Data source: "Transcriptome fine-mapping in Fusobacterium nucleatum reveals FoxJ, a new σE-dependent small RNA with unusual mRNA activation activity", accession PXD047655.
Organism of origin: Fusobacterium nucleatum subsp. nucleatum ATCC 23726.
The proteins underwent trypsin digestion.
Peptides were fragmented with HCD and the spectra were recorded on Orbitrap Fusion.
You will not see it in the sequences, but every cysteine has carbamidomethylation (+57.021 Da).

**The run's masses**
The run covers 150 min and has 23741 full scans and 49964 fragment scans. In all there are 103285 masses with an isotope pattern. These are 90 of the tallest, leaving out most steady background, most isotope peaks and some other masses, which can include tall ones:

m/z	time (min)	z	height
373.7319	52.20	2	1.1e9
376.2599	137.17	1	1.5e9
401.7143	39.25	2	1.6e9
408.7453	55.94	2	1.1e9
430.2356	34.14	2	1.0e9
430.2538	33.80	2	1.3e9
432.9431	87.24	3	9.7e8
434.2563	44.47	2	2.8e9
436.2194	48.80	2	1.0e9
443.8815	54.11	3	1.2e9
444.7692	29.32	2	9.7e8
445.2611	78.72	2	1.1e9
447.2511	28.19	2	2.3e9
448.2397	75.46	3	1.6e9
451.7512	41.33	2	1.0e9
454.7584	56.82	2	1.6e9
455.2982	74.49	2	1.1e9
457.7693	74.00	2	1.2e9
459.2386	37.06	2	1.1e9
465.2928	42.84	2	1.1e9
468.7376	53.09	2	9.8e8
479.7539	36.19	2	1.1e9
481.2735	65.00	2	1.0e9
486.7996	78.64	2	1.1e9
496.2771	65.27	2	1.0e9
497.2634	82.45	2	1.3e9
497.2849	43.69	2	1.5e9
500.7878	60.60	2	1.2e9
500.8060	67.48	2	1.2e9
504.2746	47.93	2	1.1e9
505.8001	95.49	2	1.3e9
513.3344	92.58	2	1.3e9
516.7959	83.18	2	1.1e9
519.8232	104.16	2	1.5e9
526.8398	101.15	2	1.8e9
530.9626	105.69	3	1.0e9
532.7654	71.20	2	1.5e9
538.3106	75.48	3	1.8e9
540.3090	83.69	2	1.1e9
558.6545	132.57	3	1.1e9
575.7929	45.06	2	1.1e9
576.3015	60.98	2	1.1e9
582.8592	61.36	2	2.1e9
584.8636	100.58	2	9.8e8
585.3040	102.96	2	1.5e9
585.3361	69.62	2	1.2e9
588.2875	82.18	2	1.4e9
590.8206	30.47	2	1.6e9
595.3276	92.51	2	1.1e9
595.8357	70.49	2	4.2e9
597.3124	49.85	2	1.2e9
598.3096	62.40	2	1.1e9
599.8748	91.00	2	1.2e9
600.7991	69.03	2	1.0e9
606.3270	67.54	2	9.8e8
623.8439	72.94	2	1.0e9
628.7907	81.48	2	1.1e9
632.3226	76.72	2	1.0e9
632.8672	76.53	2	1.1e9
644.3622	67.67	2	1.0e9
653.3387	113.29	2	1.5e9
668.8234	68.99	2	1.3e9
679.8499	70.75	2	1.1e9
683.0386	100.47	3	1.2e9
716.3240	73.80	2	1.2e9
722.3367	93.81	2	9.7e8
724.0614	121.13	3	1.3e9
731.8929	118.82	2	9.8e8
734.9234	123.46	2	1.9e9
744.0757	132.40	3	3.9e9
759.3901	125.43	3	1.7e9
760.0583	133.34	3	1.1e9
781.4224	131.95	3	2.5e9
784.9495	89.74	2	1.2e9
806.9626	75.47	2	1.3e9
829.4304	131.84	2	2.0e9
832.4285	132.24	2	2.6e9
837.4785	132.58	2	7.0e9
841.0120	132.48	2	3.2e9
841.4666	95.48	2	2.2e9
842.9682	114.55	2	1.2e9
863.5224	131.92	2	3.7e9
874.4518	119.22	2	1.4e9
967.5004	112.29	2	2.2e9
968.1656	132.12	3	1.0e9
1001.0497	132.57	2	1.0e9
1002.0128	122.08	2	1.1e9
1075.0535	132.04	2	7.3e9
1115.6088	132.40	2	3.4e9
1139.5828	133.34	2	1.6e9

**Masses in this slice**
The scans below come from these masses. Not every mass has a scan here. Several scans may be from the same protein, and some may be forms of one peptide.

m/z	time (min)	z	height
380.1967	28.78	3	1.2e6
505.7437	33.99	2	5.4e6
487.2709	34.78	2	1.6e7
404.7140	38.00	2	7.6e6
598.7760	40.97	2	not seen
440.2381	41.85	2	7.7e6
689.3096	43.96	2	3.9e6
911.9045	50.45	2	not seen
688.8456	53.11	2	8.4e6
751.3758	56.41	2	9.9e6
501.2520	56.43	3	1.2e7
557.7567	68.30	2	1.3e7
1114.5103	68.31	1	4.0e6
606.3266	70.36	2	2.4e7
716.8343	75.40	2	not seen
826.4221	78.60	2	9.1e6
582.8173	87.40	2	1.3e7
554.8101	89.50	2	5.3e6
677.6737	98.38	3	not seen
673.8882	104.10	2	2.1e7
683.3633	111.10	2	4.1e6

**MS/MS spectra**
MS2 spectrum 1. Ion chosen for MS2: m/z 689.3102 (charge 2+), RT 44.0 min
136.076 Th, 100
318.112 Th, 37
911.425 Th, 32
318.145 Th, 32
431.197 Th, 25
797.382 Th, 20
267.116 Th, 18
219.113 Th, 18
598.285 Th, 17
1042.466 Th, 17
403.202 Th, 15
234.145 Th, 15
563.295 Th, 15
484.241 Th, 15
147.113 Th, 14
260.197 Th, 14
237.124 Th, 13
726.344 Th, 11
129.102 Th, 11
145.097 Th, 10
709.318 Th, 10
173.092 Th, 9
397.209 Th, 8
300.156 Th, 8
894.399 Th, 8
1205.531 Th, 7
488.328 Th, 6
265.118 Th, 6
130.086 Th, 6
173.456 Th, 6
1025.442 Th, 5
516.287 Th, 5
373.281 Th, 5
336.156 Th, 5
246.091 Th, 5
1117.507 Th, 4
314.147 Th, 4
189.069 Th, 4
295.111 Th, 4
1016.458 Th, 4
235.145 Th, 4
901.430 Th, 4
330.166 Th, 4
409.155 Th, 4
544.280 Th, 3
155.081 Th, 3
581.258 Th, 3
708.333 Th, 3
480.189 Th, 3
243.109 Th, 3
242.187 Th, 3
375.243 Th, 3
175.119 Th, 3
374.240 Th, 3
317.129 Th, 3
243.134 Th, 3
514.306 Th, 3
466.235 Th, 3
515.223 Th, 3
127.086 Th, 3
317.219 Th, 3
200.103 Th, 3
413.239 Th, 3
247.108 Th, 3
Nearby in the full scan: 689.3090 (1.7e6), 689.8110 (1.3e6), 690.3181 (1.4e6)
Peaks accounted for:
y(1)+ +K 147.11
y(2)+ +S 234.15
y(3)+ +Y 397.21
y(4)+ +S 484.24
y(5)+ +N 598.29
y(6)+ +Q 726.34
y(7)+ +A 797.38
y(8)+ +N 911.43
y(9)+ +M 1042.47
y(10)+ +Y 1205.53
b(2)+ +AT 173.09
b(3)+ +Y 336.16
y(1)-H2O+ 129.10
y(1)-NH3+ 130.09
y(4)-H2O+ 466.24
y(5)-NH3+ 581.26
y(6)-H2O+ 708.33
y(6)-NH3+ 709.32
y(8)-NH3+ 894.40
y(9)-NH3+ 1025.44
b(2)-H2O+ 155.08
b(3)-H2O+ 318.15
a(2)+ 145.10
internal AQ 200.10
internal TY-CO 237.12
internal QN 243.11
internal MN 246.09
internal TY-H2O 247.11
internal TY 265.12
internal YM-CO 267.12
internal YM 295.11
internal NAQ 314.15
internal MNA 317.13
internal YMN 409.16
internal YMNA 480.19
Imm-Y 136.08
Peptide call: ATYMNAQNSYSK
Posterior probability: 99%
Source protein: Efflux transporter, RND family, MFP subunit (HMPREF0397_1743, D5REV8)

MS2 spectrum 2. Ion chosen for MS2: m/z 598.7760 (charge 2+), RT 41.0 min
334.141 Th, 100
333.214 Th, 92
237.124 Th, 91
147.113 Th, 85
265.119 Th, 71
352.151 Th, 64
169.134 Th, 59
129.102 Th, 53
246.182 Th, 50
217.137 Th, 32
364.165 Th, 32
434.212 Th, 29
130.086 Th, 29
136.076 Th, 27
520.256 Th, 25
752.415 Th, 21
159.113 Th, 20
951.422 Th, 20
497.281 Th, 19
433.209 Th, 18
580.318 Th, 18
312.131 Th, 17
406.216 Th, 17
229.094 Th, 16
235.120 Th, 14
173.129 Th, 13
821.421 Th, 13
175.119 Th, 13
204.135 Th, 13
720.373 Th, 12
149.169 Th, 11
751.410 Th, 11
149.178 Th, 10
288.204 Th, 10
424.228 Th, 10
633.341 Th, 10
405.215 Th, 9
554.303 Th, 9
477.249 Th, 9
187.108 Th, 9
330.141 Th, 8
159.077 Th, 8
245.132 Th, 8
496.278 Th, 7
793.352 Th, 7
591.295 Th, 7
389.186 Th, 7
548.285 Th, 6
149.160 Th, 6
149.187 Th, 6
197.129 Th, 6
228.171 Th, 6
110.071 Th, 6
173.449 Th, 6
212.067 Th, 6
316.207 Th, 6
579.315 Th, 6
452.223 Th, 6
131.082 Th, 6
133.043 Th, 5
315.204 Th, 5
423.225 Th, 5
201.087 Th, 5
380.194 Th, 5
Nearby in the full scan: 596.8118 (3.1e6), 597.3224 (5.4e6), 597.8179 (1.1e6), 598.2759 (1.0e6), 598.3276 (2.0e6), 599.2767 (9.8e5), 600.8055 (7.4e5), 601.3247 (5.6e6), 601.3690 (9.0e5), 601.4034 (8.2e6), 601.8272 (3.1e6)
Peaks accounted for:
y(1)+ +K 147.11
y(2)+ +G 204.14
y(3)+ +C 364.17
y(5)+ +GV 520.26
y(6)+ +I 633.34
y(7)+ +S 720.37
y(8)+ +T 821.42
b(2)+ +GT 159.08
y(1)-H2O+ 129.10
y(1)-NH3+ 130.09
y(2)-NH3+ 187.11
a(2)+ 131.08
Imm-C(cam) 133.04
Peptide call: GTGCTSIGVCGK
Posterior probability: 99%
Source protein: Hydroxylamine reductase (hcp, Q8RFL1)
Probable second peptide in the scan: LMGTSDNAQMK (2+, m/z 598.28): b(2)+ 245.13, y(4)+ 477.25, y(5)+ 591.30, y(7)+ 793.35, y(9)+ 951.42

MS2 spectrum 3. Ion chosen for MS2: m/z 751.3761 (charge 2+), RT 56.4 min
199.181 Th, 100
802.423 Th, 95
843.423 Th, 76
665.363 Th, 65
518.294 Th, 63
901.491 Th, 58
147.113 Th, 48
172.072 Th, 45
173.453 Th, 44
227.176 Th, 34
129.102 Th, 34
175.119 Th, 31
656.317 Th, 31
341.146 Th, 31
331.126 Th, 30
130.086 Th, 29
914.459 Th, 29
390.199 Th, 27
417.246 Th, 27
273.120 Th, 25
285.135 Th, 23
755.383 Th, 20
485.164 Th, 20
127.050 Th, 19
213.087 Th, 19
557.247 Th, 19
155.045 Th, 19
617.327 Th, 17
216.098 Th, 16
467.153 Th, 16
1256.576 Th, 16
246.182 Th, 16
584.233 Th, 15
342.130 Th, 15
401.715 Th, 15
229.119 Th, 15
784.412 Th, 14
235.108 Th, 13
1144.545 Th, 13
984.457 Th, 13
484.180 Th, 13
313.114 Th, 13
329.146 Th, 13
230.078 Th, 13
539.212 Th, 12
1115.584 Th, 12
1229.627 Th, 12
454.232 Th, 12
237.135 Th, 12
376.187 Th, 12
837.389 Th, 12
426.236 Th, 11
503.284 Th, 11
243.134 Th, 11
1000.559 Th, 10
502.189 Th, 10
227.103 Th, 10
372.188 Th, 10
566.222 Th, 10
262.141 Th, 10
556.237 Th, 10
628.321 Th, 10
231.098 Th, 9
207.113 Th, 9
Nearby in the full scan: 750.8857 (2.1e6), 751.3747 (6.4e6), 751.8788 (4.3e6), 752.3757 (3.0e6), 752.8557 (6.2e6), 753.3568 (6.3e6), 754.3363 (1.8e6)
Peaks accounted for:
y(1)+ +K 147.11
y(2)+ +V 246.18
y(4)+ +GN 417.25
y(5)+ +T 518.29
y(6)+ +F 665.36
y(7)+ +H 802.42
y(7)++ 401.72
y(8)+ +V 901.49
y(9)+ +V 1000.56
y(10)+ +D 1115.58
y(11)+ +N 1229.63
b(2)+ +GN 172.07
b(3)+ +T 273.12
b(5)+ +ND 502.19
b(8)+ +VVH 837.39
b(9)+ +F 984.46
b(12)+ +TGN 1256.58
y(1)-H2O+ 129.10
y(1)-NH3+ 130.09
y(7)-H2O+ 784.41
b(2)-NH3+ 155.05
b(5)-H2O+ 484.18
b(5)-NH3+ 485.16
b(6)-NH3+ 584.23
internal NT 216.10
internal ND 230.08
internal VH 237.14
internal HF 285.14
internal TND-H2O 313.11
internal NDV 329.15
internal TND 331.13
internal TGNV 372.19
Peptide call: GNTNDVVHFTGNVK
Posterior probability: 99%
Source protein: Organic solvent tolerance-like N-terminal domain-containing protein (HMPREF0397_0632, D5RBP7)
Probable second peptide in the scan: LIETEAPENINEK (2+, m/z 750.38): b(2)+ 227.18, y(3)+ 390.20, y(4)+ 503.28, y(5)+ 617.33, y(7)+ 843.42, y(8)+ 914.46, y(10)+ 1144.55

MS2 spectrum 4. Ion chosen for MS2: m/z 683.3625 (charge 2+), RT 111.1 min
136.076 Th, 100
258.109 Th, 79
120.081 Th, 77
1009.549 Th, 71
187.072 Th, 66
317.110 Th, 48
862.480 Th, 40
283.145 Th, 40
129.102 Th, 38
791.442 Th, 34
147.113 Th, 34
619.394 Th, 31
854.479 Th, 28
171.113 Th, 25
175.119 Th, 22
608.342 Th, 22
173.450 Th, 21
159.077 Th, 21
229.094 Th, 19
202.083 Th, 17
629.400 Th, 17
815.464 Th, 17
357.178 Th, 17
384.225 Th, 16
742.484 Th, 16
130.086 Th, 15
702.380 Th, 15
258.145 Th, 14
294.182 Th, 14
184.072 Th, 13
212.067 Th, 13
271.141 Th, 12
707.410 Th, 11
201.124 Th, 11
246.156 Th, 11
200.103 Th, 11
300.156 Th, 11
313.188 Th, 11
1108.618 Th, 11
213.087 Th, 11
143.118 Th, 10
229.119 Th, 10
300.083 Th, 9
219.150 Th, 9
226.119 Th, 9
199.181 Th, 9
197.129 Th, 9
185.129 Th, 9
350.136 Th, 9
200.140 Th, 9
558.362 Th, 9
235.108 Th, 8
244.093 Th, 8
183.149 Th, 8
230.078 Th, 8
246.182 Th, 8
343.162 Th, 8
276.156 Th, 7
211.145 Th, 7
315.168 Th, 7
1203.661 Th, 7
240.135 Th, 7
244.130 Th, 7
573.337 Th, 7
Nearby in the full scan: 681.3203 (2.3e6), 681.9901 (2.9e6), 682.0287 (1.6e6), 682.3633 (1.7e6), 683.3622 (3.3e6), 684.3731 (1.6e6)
Peaks accounted for:
y(1)+ +R 175.12
y(2)+ +A 246.16
y(5)+ +FLI 619.39
y(7)+ +GD 791.44
y(8)+ +A 862.48
y(9)+ +F 1009.55
y(10)+ +V 1108.62
b(2)+ +DA 187.07
b(3)+ +A 258.11
b(4)+ +V 357.18
a(2)+ 159.08
internal AGD 244.09
Imm-F 120.08
Peptide call: DAAVFAGDFLIAR
Posterior probability: 99%
Source protein: Polyprenyl synthetase (HMPREF0397_1654, D5REL9)

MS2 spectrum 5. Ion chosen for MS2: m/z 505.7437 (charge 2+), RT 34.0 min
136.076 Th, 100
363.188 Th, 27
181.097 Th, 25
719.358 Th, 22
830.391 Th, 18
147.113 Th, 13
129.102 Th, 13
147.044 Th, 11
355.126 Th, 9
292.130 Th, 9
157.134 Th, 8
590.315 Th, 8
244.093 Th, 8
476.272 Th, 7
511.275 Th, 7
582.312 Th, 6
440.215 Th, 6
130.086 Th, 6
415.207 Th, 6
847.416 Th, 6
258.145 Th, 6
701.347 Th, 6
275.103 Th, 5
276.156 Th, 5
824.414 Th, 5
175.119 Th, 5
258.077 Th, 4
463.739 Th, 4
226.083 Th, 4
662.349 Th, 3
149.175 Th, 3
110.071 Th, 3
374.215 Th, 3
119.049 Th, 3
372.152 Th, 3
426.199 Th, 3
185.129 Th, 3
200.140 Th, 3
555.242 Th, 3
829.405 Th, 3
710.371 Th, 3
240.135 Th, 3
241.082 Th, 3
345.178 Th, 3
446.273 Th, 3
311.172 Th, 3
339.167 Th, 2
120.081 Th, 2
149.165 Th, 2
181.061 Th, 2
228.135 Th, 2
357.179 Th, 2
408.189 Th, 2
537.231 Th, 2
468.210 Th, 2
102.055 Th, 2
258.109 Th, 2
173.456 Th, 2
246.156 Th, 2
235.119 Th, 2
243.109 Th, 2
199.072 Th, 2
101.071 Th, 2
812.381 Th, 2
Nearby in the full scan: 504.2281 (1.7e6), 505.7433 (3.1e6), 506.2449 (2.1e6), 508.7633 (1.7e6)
Peaks accounted for:
y(1)+ +K 147.11
y(2)+ +E 276.16
y(3)+ +S 363.19
y(4)+ +I 476.27
y(5)+ +N 590.32
y(6)+ +E 719.36
y(7)+ +Q 847.42
b(2)+ +YQ 292.13
y(1)-H2O+ 129.10
y(1)-NH3+ 130.09
y(2)-H2O+ 258.15
y(3)-H2O+ 345.18
y(6)-H2O+ 701.35
y(7)-H2O+ 829.41
y(7)-NH3+ 830.39
y(7)-H2O++ 415.21
b(2)-NH3+ 275.10
internal NI-CO 200.14
internal EN-H2O 226.08
internal NI 228.14
internal EN 244.09
internal QE 258.11
internal ENI-H2O 339.17
internal ENI 357.18
internal QEN 372.15
Imm-Q 101.07
Imm-E 102.06
Imm-Y 136.08
Peptide call: YQENISEK
Posterior probability: 99%
Source protein: Polyprenyl synthetase (HMPREF0397_1654, D5REL9)

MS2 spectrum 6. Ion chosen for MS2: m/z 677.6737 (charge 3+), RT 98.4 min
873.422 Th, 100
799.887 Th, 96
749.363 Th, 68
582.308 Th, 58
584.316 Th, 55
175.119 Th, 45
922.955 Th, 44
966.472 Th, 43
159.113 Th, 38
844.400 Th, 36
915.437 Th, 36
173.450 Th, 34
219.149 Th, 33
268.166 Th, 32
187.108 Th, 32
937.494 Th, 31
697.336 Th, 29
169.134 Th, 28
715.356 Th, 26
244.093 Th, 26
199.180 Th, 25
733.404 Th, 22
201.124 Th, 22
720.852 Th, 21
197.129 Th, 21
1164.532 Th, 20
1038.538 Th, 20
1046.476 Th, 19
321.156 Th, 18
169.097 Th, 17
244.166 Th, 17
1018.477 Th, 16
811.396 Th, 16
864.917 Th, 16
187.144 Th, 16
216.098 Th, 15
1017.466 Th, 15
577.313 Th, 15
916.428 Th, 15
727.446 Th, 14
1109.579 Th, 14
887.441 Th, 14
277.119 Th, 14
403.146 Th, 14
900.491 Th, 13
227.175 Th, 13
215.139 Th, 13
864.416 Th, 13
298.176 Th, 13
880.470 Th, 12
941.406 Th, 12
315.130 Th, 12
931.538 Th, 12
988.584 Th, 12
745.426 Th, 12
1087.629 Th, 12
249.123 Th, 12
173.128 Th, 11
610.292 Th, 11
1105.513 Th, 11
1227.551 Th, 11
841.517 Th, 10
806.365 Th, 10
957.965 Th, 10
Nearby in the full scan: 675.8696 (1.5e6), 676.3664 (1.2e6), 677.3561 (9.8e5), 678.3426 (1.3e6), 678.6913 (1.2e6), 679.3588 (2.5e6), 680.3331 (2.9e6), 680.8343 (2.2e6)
Peaks accounted for:
y(1)+ +R 175.12
y(4)+ +MIY 582.31
y(5)+ +D 697.34
y(7)+ +ED 941.41
y(11)++ 720.85
y(12)++ +G 749.36
y(13)++ +T 799.89
y(14)++ +F 873.42
y(15)++ +V 922.96
y(16)++ +S 966.47
b(2)+ +VS 187.11
y(2)-NH3+ 321.16
y(9)-NH3+ 1227.55
y(14)-H2O++ 864.42
y(16)-NH3++ 957.97
b(2)-H2O+ 169.10
b(3)-H2O+ 268.17
a(2)+ 159.11
internal PV-CO 169.13
internal PV 197.13
internal FT 249.12
y(14)-H2O++ isotope 864.92
Peptide call: VSVFTGPVFREDDMIYR
Posterior probability: 99%
Source protein: Serine protease (HMPREF0397_1737, D5REV2)

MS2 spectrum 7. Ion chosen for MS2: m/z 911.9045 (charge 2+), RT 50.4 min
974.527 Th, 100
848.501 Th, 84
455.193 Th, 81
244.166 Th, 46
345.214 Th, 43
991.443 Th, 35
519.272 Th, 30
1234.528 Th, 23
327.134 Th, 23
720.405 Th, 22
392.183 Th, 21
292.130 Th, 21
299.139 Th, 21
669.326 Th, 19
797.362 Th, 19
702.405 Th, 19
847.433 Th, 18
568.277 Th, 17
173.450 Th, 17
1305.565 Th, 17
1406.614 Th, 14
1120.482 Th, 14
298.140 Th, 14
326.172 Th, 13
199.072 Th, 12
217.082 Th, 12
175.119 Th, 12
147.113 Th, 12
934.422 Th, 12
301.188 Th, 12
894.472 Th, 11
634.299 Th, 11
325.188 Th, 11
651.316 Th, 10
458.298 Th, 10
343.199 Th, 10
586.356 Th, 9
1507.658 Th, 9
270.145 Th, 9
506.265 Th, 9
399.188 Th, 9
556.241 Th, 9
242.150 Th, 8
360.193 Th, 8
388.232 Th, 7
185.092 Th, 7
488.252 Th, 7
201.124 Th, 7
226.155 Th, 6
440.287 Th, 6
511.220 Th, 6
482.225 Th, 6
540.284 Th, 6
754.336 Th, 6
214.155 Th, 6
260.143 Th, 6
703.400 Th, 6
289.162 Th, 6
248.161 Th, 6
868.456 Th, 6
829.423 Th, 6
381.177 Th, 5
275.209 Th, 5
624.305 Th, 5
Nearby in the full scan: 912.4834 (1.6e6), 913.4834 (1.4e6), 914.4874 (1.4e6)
Peaks accounted for:
y(1)+ +R 175.12
y(2)+ +N 289.16
y(3)+ +V 388.23
y(4)+ +M 519.27
y(5)+ +D 634.30
y(6)+ +Y 797.36
y(7)+ +H 934.42
y(8)+ +G 991.44
y(9)+ +E 1120.48
y(10)+ +N 1234.53
y(11)+ +A 1305.57
y(12)+ +T 1406.61
y(13)+ +T 1507.66
y(13)++ 754.34
b(2)+ +ES 217.08
b(2)-H2O+ 199.07
b(3)-H2O+ 298.14
b(4)-H2O+ 399.19
Peptide call: ESVTTANEGHYDMVNR
Posterior probability: 99%
Source protein: Organic solvent tolerance-like N-terminal domain-containing protein (HMPREF0397_0632, D5RBP7)

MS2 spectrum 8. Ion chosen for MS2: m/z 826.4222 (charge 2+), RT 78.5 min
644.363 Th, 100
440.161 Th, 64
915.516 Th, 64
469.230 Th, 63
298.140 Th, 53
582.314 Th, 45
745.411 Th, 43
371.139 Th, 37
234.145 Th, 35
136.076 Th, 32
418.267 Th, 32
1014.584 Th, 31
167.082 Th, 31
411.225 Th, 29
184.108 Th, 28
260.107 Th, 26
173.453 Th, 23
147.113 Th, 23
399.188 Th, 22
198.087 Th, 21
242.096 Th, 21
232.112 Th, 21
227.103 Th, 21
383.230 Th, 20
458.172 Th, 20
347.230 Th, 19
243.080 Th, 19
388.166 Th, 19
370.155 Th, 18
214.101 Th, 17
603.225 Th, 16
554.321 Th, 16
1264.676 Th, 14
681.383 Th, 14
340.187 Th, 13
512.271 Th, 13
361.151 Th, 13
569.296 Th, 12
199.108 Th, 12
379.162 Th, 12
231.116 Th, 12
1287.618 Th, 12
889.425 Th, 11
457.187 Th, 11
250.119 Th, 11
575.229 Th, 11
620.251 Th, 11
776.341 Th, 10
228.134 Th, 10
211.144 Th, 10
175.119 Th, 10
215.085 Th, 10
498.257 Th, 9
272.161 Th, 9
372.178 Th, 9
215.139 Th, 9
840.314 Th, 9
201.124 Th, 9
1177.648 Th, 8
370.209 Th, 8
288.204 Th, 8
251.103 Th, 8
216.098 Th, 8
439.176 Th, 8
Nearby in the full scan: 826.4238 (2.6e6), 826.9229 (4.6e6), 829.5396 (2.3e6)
Peaks accounted for:
y(1)+ +K 147.11
y(2)+ +S 234.15
y(3)+ +I 347.23
y(4)+ +A 418.27
y(6)+ +PE 644.36
y(7)+ +T 745.41
y(9)+ +GI 915.52
y(10)+ +V 1014.58
y(11)+ +Y 1177.65
y(12)+ +S 1264.68
b(2)+ +QM 260.11
b(3)+ +Q 388.17
b(2)-H2O+ 242.10
b(2)-NH3+ 243.08
b(3)-H2O+ 370.16
b(3)-NH3+ 371.14
b(4)-H2O+ 457.19
b(4)-NH3+ 458.17
b(5)-H2O+ 620.25
b(7)-H2O+ 776.34
b(8)-H2O+ 889.43
a(2)+ 232.11
internal QS-H2O 198.09
internal TP 199.11
internal IS 201.12
internal IT 215.14
internal QS 216.10
internal PE 227.10
internal SY 251.10
internal GIT 272.16
internal PEA 298.14
internal QSY-H2O 361.15
internal QSY 379.16
internal TPEA 399.19
internal PEAI 411.23
internal PEAIS 498.26
Imm-Y 136.08
Peptide call: QMQSYVGITPEAISK
Posterior probability: 99%
Source protein: Efflux transporter, RND family, MFP subunit (HMPREF0397_1743, D5REV8)

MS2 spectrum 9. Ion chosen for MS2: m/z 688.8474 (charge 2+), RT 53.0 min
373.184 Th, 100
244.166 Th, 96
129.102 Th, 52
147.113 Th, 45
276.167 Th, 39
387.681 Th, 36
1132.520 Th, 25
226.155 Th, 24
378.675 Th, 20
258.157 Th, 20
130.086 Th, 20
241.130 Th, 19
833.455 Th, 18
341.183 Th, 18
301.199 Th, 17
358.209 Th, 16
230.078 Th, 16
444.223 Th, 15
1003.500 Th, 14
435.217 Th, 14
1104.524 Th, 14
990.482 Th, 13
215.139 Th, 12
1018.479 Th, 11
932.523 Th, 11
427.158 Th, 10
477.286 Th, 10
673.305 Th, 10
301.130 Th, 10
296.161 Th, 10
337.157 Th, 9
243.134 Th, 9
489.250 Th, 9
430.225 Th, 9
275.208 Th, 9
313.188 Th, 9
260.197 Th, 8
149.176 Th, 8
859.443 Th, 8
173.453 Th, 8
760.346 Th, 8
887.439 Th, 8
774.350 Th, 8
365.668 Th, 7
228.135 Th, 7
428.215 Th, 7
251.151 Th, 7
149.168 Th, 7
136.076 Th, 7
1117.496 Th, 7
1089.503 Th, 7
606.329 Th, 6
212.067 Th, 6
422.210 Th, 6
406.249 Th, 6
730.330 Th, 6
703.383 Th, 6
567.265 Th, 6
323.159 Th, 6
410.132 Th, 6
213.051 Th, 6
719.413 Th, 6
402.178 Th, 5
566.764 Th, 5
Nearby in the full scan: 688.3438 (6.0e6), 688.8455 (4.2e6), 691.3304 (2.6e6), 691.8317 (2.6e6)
Peaks accounted for:
y(1)+ +K 147.11
y(2)+ +K 275.21
y(3)+ +M 406.25
y(4)+ +A 477.29
y(5)+ +E 606.33
y(6)+ +L 719.41
y(7)+ +N 833.46
y(8)+ +V 932.52
b(2)+ +DN 230.08
y(1)-H2O+ 129.10
y(1)-NH3+ 130.09
b(2)-H2O+ 212.07
b(2)-NH3+ 213.05
b(4)-H2O+ 427.16
Peptide call: DNNTVNLEAMKK
Posterior probability: 99%
Source protein: Polysaccharide deacetylase (HMPREF0397_2065, D5RFT0)

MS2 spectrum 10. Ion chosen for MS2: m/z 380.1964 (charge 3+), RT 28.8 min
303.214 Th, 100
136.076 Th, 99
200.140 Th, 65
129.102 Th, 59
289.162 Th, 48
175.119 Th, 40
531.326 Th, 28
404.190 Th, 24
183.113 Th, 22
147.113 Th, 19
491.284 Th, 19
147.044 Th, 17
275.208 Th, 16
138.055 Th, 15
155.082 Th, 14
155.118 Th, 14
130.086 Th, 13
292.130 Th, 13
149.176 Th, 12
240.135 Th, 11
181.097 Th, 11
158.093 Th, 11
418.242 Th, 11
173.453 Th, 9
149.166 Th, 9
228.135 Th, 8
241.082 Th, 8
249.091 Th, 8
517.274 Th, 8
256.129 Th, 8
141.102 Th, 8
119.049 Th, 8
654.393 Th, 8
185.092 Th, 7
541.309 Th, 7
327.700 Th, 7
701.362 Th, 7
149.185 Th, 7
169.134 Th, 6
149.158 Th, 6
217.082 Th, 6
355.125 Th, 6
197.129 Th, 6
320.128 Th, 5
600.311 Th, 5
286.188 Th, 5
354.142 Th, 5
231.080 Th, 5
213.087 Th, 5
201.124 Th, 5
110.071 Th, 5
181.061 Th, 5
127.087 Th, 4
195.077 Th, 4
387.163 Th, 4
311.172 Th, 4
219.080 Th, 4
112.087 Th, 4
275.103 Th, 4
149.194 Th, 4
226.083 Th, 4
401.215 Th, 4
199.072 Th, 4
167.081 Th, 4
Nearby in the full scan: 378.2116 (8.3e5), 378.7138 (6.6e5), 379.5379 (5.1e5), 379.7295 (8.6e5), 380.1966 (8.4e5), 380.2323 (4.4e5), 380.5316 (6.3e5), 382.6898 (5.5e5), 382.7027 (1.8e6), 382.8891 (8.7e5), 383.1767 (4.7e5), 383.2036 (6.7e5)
Compared with scan 5, the neutral mass is about 128.09 Da heavier. Shared peaks include scan 5's b(2)+ and y(1)+. Shifted by that mass: scan 5's y(3)+ to 491.28 (y(4)+ here).
Peaks accounted for:
y(1)+ +K 147.11
y(2)+ +K 275.21
y(4)+ +SE 491.28
b(2)+ +YQ 292.13
y(1)-H2O+ 129.10
y(1)-NH3+ 130.09
b(2)-NH3+ 275.10
Imm-Y 136.08
Peptide call: YQENISEKK
Posterior probability: 70%
Source protein: Polyprenyl synthetase (HMPREF0397_1654, D5REL9), if the peptide is right

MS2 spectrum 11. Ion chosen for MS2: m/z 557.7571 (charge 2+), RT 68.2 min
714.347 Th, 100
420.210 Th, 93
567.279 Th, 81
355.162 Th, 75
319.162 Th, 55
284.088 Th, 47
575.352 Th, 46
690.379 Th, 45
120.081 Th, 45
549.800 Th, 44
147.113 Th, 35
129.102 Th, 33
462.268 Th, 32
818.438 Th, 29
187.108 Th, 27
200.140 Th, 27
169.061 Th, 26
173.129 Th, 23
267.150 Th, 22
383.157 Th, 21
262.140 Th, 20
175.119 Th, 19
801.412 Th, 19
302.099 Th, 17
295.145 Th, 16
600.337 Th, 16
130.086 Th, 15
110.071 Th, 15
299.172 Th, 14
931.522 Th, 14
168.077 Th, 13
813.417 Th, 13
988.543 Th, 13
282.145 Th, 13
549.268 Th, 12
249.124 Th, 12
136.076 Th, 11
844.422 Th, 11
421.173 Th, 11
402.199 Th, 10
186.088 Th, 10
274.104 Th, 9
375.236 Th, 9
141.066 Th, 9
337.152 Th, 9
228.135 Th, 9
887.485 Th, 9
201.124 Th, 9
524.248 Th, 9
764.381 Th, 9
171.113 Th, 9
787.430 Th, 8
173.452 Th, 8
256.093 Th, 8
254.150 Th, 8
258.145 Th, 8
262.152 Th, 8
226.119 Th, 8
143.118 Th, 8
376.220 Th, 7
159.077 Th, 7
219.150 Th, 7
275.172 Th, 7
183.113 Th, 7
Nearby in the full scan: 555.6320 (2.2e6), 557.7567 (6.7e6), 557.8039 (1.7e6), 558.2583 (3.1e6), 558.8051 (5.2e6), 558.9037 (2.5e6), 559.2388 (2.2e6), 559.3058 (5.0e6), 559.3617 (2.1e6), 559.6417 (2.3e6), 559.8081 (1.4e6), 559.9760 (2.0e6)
Peaks accounted for:
y(1)+ +K 147.11
y(2)+ +D 262.14
y(3)+ +G 319.16
y(4)+ +T 420.21
y(5)+ +F 567.28
y(6)+ +F 714.35
y(7)+ +V 813.42
b(3)+ +EGD 302.10
y(1)-H2O+ 129.10
y(1)-NH3+ 130.09
y(4)-H2O+ 402.20
y(5)-H2O+ 549.27
b(2)-H2O+ 169.06
b(3)-H2O+ 284.09
b(4)-H2O+ 383.16
a(2)+ 159.08
a(3)+ 274.10
internal FT 249.12
internal FF-CO 267.15
internal FF 295.15
internal FTGD 421.17
Imm-F 120.08
Peptide call: EGDVFFTGDK
Posterior probability: 99%
Source protein: Organic solvent tolerance-like N-terminal domain-containing protein (HMPREF0397_0632, D5RBP7)

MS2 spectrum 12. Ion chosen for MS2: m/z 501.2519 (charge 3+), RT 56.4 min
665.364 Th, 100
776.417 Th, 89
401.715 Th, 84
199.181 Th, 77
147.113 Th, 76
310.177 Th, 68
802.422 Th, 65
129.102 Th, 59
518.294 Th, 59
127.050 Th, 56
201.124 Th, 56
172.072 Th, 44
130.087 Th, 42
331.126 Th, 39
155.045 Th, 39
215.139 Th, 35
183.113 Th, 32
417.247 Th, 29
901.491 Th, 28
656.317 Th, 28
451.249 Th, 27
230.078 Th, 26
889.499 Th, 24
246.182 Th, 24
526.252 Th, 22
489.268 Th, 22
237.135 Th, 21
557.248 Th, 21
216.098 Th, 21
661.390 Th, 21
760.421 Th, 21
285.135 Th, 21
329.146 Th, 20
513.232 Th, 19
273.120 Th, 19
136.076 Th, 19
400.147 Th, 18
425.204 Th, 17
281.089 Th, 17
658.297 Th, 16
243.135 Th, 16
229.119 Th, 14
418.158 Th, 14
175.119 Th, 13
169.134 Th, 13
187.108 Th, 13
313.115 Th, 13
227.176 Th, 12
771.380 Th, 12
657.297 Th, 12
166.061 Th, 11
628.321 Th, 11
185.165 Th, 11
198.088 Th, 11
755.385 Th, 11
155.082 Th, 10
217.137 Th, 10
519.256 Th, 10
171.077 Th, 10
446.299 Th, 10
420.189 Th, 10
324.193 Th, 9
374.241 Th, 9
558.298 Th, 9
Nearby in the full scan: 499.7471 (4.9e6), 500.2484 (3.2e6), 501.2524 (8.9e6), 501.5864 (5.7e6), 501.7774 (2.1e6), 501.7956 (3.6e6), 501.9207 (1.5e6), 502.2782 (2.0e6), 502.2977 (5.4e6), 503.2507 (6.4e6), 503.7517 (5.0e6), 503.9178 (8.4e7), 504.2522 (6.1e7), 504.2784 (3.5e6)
The same neutral mass as scan 3, at another charge and at about the same time. The peaks in common include scan 3's y(1)+, y(2)+, y(4)+, y(5)+, y(6)+, y(7)+, y(7)++ and y(8)+.
Peaks accounted for:
y(1)+ +K 147.11
y(2)+ +V 246.18
y(4)+ +GN 417.25
y(5)+ +T 518.29
y(6)+ +F 665.36
y(7)+ +H 802.42
y(7)++ 401.72
y(8)+ +V 901.49
y(8)++ 451.25
y(10)++ +DV 558.30
b(2)+ +GN 172.07
b(3)+ +T 273.12
y(1)-H2O+ 129.10
y(1)-NH3+ 130.09
b(2)-NH3+ 155.05
internal TND-H2O 313.12
internal NDV 329.15
internal TND 331.13
internal FTGN 420.19
Peptide call: GNTNDVVHFTGNVK
Posterior probability: 99%
Source protein: Organic solvent tolerance-like N-terminal domain-containing protein (HMPREF0397_0632, D5RBP7)
Probable second peptide in the scan: IIDSQSLVK (2+, m/z 501.80): b(2)+ 227.18, y(4)+ 446.30, y(6)+ 661.39, y(7)+ 776.42, y(8)+ 889.50

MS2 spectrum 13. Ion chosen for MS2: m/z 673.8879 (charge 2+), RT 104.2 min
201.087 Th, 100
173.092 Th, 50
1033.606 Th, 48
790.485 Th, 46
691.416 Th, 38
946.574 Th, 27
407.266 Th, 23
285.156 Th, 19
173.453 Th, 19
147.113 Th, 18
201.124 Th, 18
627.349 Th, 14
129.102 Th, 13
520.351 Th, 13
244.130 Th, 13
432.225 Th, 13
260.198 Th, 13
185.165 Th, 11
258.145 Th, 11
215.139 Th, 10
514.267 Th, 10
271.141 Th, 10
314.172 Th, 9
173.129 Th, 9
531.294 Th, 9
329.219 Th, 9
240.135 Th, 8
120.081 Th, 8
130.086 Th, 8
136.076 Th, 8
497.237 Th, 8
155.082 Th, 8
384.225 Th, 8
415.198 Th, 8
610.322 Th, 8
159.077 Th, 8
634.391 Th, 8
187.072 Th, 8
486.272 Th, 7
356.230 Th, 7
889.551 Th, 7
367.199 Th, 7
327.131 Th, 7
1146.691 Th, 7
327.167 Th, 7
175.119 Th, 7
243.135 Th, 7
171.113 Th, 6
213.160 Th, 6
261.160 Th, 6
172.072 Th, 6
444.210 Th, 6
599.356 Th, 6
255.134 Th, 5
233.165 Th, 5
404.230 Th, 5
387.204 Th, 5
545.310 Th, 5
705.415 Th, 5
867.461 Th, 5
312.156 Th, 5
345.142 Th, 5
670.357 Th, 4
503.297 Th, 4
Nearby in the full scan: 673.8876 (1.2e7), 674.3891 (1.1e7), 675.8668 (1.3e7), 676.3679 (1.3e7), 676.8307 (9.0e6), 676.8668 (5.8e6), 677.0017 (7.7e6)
Peaks accounted for:
y(1)+ +K 147.11
y(2)+ +I 260.20
y(3)+ +F 407.27
y(4)+ +L 520.35
y(5)+ +N 634.39
y(6)+ +G 691.42
y(7)+ +V 790.49
y(8)+ +V 889.55
y(9)+ +G 946.57
y(10)+ +S 1033.61
y(11)+ +I 1146.69
b(2)+ +AE 201.09
b(3)+ +I 314.17
y(1)-H2O+ 129.10
y(1)-NH3+ 130.09
a(2)+ 173.09
internal GN 172.07
internal IS-CO 173.13
internal IS 201.12
internal EI-CO 215.14
internal LF-CO 233.17
internal ISG-H2O 240.14
internal EI 243.14
internal SGV 244.13
internal ISG 258.15
internal LF 261.16
internal VGN 271.14
internal GNL 285.16
internal VGNL 384.23
internal GNLF 432.23
Imm-F 120.08
Peptide call: AEISGVVGNLFIK
Posterior probability: 99%
Source protein: Efflux transporter, RND family, MFP subunit (HMPREF0397_1743, D5REV8)

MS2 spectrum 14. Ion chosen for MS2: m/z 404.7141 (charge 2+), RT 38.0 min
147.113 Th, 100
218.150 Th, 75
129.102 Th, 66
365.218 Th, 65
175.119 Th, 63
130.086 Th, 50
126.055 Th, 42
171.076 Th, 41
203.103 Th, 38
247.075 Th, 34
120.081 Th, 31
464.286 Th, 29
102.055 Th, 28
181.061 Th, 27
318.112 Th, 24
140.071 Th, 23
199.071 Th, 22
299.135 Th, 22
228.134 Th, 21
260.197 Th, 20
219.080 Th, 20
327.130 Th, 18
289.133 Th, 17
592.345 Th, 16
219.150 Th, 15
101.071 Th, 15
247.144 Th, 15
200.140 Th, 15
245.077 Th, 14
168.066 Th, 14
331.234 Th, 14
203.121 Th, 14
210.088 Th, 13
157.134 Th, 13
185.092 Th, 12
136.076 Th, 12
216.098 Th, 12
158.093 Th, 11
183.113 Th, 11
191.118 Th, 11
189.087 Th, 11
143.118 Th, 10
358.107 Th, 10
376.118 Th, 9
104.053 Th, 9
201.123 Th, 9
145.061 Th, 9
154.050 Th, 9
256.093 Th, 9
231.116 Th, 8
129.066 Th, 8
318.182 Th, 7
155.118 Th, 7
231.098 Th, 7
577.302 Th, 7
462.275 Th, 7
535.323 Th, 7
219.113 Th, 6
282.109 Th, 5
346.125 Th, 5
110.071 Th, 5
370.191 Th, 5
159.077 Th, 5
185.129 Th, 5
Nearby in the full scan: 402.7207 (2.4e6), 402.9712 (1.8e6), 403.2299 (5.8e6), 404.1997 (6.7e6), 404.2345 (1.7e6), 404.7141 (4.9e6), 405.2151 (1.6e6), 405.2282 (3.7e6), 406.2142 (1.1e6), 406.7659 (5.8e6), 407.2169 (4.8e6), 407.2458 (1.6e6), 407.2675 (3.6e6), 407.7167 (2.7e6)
Peaks accounted for:
y(1)+ +K 147.11
y(2)+ +A 218.15
y(3)+ +F 365.22
y(4)+ +V 464.29
y(5)+ +A 535.32
y(6)+ +G 592.35
y(1)-H2O+ 129.10
y(1)-NH3+ 130.09
y(2)-H2O+ 200.14
y(2)-NH3+ 201.12
b(2)-H2O+ 199.07
b(3)-H2O+ 256.09
b(4)-H2O+ 327.13
a(1)+ 102.06
a(2)+ 189.09
internal SGA 216.10
internal GAV 228.13
internal AVF 318.18
Imm-F 120.08
Peptide call: ESGAVFAK
Posterior probability: 99%
Source protein: Organic solvent tolerance-like N-terminal domain-containing protein (HMPREF0397_0632, D5RBP7)
Probable second peptide in the scan: TEDMALK (2+, m/z 404.20): b(2)+ 231.10, y(2)+ 260.20, y(3)+ 331.23, b(3)+ 346.13, y(4)+ 462.28, y(5)+ 577.30

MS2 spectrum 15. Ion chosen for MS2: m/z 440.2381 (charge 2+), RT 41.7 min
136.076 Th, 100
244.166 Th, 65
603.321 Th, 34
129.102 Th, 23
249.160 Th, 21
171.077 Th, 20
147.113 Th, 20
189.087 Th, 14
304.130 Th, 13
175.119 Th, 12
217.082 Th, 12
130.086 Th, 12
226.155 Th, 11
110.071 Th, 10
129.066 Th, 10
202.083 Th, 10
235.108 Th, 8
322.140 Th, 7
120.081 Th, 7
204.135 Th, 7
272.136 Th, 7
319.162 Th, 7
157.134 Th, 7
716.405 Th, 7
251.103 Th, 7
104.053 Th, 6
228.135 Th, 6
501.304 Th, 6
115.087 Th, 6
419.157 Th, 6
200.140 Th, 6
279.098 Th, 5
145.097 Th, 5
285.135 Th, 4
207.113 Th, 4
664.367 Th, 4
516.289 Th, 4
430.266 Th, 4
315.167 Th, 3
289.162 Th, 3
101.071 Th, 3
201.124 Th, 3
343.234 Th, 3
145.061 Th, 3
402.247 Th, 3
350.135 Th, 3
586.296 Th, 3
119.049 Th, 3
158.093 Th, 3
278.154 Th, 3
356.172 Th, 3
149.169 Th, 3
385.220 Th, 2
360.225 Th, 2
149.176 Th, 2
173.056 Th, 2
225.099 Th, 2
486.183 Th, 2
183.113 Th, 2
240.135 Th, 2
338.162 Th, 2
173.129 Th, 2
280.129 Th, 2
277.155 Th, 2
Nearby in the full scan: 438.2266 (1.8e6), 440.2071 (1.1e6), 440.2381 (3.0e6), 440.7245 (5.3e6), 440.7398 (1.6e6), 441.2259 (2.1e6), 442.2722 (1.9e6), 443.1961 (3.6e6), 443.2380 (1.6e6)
Peaks accounted for:
y(1)+ +R 175.12
y(2)+ +N 289.16
y(3)+ +I 402.25
y(4)+ +N 516.29
y(5)+ +S 603.32
y(6)+ +L 716.41
b(2)+ +YL 277.16
y(1)-NH3+ 158.09
y(2)-NH3+ 272.14
y(3)-NH3+ 385.22
y(5)-NH3+ 586.30
a(2)+ 249.16
internal LSN 315.17
Imm-Y 136.08
Peptide call: YLSNINR
Posterior probability: 99%
Source protein: Polyprenyl synthetase (HMPREF0397_1654, D5REL9)
Probable second peptide in the scan: TDYASVPK (2+, m/z 440.72): y(1)+ 147.11, b(2)+ 217.08, y(2)+ 244.17, y(3)+ 343.23, y(4)+ 430.27, y(5)+ 501.30, y(6)+ 664.37

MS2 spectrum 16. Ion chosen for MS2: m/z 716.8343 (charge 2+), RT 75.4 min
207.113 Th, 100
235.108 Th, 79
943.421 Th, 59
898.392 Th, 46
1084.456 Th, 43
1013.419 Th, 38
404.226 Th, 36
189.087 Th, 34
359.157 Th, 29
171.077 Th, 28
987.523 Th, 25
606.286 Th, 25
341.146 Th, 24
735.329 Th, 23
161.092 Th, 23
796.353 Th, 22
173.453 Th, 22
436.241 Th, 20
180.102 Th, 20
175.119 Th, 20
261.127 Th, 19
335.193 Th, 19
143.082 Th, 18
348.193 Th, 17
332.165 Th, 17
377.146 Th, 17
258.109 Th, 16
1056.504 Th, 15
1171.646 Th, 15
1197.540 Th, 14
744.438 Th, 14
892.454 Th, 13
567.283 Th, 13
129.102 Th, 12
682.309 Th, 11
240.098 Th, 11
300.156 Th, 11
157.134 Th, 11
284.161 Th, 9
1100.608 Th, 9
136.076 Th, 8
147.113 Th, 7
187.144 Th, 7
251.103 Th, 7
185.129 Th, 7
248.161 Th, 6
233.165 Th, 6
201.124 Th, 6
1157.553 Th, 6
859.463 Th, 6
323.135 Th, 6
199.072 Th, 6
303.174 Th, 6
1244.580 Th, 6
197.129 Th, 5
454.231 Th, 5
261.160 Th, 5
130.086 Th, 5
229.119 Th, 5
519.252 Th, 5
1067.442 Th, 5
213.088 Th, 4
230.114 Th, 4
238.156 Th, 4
Peaks accounted for:
y(1)+ +K 147.11
y(2)+ +T 248.16
y(3)+ +S 335.19
y(4)+ +T 436.24
y(5)+ +M 567.28
y(6)+ +D 682.31
y(7)+ +N 796.35
y(8)+ +F 943.42
y(9)+ +I 1056.50
y(10)+ +T 1157.55
y(11)+ +S 1244.58
b(2)+ +ST 189.09
y(1)-H2O+ 129.10
y(1)-NH3+ 130.09
b(2)-H2O+ 171.08
b(3)-H2O+ 258.11
b(4)-H2O+ 359.16
a(2)+ 161.09
internal FND 377.15
Peptide call: STSTIFNDMTSTK
Posterior probability: 99%
Source protein: Organic solvent tolerance-like N-terminal domain-containing protein (HMPREF0397_0632, D5RBP7)

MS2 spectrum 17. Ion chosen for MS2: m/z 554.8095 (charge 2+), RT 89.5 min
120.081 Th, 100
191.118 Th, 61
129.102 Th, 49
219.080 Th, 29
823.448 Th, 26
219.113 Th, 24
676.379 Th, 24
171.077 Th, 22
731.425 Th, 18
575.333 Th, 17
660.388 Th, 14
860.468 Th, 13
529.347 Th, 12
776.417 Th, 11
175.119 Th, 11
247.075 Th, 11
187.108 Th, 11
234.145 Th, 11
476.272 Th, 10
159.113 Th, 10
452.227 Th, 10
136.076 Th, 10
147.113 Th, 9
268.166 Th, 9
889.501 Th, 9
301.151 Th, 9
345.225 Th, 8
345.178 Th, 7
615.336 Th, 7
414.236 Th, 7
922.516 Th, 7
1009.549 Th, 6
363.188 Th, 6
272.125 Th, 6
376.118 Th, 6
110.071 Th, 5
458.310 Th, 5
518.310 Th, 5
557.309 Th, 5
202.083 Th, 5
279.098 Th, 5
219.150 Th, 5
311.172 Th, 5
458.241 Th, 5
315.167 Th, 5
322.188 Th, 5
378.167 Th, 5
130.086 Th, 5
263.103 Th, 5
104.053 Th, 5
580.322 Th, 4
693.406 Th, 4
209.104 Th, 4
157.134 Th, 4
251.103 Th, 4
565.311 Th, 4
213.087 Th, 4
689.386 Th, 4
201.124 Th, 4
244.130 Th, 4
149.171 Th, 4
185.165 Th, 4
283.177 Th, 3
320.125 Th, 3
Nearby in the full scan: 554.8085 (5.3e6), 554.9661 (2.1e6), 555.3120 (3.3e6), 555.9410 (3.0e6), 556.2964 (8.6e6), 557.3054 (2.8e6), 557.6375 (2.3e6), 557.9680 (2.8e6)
Peaks accounted for:
y(1)+ +R 175.12
y(2)+ +F 322.19
y(4)+ +PV 518.31
y(5)+ +G 575.33
y(6)+ +T 676.38
y(7)+ +F 823.45
y(8)+ +V 922.52
y(9)+ +S 1009.55
b(2)+ +VS 187.11
b(3)-H2O+ 268.17
a(2)+ 159.11
Imm-F 120.08
Peptide call: VSVFTGPVFR
Posterior probability: 99%
Source protein: Serine protease (HMPREF0397_1737, D5REV2)

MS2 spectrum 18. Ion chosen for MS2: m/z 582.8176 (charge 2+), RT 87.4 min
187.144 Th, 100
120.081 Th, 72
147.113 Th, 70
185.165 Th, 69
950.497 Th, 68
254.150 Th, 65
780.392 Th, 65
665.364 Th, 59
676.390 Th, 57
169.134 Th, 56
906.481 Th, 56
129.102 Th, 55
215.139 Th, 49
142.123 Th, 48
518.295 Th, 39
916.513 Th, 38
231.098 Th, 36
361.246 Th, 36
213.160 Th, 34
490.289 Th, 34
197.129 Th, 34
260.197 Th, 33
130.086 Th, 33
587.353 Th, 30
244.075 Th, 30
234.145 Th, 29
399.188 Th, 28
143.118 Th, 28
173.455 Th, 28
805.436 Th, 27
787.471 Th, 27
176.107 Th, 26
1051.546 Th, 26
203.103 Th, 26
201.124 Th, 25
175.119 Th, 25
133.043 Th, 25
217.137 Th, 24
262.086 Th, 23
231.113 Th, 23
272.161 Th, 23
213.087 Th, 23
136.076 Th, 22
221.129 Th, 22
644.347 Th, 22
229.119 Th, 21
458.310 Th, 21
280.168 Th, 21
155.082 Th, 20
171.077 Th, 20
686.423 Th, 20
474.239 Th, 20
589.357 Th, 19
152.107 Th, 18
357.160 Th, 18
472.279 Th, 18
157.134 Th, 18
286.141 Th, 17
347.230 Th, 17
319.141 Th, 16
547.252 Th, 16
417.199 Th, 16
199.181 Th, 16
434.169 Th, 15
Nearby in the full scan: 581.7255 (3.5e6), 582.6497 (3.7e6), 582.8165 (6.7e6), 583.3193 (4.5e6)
Peaks accounted for:
y(1)+ +K 147.11
y(2)+ +S 234.15
y(3)+ +L 347.23
y(5)+ +GN 518.30
y(6)+ +F 665.36
y(7)+ +D 780.39
y(9)+ +GL 950.50
y(10)+ +T 1051.55
b(2)+ +LT 215.14
b(3)+ +G 272.16
y(1)-H2O+ 129.10
y(1)-NH3+ 130.09
b(2)-H2O+ 197.13
b(3)-H2O+ 254.15
a(2)+ 187.14
internal GLD 286.14
internal FGN 319.14
internal DFGN 434.17
Imm-F 120.08
Peptide call: LTGLDFGNLSK
Posterior probability: 99%
Source protein: Serine protease (HMPREF0397_1737, D5REV2)

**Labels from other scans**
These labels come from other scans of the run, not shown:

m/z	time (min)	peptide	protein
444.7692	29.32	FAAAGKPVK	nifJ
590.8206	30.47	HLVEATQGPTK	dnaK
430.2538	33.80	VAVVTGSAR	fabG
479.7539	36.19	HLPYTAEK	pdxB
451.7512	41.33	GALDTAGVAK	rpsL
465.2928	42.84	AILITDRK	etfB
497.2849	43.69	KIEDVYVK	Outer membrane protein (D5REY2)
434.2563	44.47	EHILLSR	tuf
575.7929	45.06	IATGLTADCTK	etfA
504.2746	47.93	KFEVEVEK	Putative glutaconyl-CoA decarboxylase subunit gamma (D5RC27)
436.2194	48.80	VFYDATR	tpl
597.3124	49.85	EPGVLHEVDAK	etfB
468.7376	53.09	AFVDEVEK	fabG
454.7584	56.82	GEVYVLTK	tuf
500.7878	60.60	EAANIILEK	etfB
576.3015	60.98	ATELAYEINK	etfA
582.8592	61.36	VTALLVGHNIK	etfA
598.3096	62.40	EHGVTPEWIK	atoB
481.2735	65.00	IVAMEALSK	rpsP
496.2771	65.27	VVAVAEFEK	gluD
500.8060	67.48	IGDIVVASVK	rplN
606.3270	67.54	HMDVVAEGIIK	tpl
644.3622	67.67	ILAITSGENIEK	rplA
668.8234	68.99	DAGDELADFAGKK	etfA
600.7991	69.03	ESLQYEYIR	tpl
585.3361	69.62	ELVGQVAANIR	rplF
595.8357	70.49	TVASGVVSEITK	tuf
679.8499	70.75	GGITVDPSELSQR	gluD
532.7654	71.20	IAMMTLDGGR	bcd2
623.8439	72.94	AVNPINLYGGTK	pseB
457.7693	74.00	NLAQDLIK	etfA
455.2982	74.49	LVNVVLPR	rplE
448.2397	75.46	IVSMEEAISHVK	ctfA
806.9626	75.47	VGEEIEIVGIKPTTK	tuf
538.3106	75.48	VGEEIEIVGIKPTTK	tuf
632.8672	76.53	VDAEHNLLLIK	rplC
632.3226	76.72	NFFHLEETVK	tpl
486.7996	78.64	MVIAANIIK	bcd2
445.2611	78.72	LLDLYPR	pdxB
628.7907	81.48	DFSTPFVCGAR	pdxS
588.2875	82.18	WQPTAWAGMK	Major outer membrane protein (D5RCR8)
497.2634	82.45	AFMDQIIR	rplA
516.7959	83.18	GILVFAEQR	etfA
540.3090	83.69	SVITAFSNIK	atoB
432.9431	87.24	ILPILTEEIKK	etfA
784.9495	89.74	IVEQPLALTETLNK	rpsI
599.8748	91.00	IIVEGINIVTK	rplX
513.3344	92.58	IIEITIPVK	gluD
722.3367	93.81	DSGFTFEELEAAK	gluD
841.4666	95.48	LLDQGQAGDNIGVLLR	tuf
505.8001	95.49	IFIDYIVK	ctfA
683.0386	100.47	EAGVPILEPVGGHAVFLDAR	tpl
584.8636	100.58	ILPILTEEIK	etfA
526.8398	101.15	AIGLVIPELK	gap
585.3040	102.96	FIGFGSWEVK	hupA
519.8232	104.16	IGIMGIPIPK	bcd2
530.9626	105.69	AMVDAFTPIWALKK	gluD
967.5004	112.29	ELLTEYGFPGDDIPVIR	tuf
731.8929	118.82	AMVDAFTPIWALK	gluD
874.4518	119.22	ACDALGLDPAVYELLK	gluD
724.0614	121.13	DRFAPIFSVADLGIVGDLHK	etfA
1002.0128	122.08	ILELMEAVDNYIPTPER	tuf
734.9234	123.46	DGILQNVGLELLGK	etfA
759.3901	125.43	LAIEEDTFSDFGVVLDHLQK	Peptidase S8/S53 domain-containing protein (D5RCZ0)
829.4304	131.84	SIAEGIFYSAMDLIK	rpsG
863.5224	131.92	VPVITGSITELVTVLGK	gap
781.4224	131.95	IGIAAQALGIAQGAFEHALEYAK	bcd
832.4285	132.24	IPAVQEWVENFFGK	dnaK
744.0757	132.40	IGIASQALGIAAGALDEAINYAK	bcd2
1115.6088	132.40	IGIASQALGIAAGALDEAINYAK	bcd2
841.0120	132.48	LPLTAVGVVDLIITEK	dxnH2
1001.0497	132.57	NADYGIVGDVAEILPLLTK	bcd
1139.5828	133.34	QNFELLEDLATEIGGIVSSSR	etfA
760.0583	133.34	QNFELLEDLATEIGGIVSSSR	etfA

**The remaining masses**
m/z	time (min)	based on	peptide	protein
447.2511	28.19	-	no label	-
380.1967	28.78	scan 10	YQENISEKK (uncertain)	Polyprenyl synthetase (D5REL9), if the peptide is right
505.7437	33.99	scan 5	YQENISEK	Polyprenyl synthetase (D5REL9)
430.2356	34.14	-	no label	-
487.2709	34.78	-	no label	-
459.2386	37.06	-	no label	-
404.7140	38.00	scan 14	ESGAVFAK	Organic solvent tolerance-like N-terminal domain-containing protein (D5RBP7)
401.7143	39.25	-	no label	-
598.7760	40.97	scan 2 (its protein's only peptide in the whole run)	GTGCTSIGVCGK	hcp (rests on one peptide)
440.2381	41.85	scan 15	YLSNINR	Polyprenyl synthetase (D5REL9)
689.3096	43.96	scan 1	ATYMNAQNSYSK	Efflux transporter, RND family, MFP subunit (D5REV8)
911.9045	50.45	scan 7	ESVTTANEGHYDMVNR	Organic solvent tolerance-like N-terminal domain-containing protein (D5RBP7)
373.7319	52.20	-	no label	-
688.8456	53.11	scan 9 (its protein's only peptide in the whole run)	DNNTVNLEAMKK	Polysaccharide deacetylase (D5RFT0) (rests on one peptide)
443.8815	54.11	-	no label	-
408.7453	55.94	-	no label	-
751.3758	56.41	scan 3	GNTNDVVHFTGNVK	Organic solvent tolerance-like N-terminal domain-containing protein (D5RBP7)
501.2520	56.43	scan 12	GNTNDVVHFTGNVK	Organic solvent tolerance-like N-terminal domain-containing protein (D5RBP7)
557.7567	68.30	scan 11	EGDVFFTGDK	Organic solvent tolerance-like N-terminal domain-containing protein (D5RBP7)
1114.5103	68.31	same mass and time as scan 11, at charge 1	EGDVFFTGDK	Organic solvent tolerance-like N-terminal domain-containing protein (D5RBP7)
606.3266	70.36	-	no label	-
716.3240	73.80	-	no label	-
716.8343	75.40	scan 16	STSTIFNDMTSTK	Organic solvent tolerance-like N-terminal domain-containing protein (D5RBP7)
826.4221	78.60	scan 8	QMQSYVGITPEAISK	Efflux transporter, RND family, MFP subunit (D5REV8)
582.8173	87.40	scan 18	LTGLDFGNLSK	Serine protease (D5REV2)
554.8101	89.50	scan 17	VSVFTGPVFR	Serine protease (D5REV2)
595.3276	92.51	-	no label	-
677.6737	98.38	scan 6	VSVFTGPVFREDDMIYR	Serine protease (D5REV2)
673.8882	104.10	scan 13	AEISGVVGNLFIK	Efflux transporter, RND family, MFP subunit (D5REV8)
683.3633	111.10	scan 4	DAAVFAGDFLIAR	Polyprenyl synthetase (D5REL9)
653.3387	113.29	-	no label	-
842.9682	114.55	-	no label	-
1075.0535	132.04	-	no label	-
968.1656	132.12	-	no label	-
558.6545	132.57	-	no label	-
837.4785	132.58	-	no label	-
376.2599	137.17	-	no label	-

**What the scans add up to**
- Scans 1, 8 and 13: 3 peptides of Efflux transporter, RND family, MFP subunit (HMPREF0397_1743, D5REV8). These scans cover residues 168-179, 184-196 and 215-229 of its 370 residues.
- Scans 3, 7, 11, 12, 14 and 16: 5 peptides of Organic solvent tolerance-like N-terminal domain-containing protein (HMPREF0397_0632, D5RBP7). These scans cover residues 676-683, 702-715, 722-731, 855-870 and 887-899 of its 901 residues.
- Scans 4, 5 and 15: 3 peptides of Polyprenyl synthetase (HMPREF0397_1654, D5REL9). These scans cover residues 107-119, 155-162 and 293-299 of its 326 residues. Scan 10 may belong here too.
- Scans 6, 17 and 18: 3 peptides of Serine protease (HMPREF0397_1737, D5REV2). These scans cover residues 473-489 and 547-557 of its 579 residues.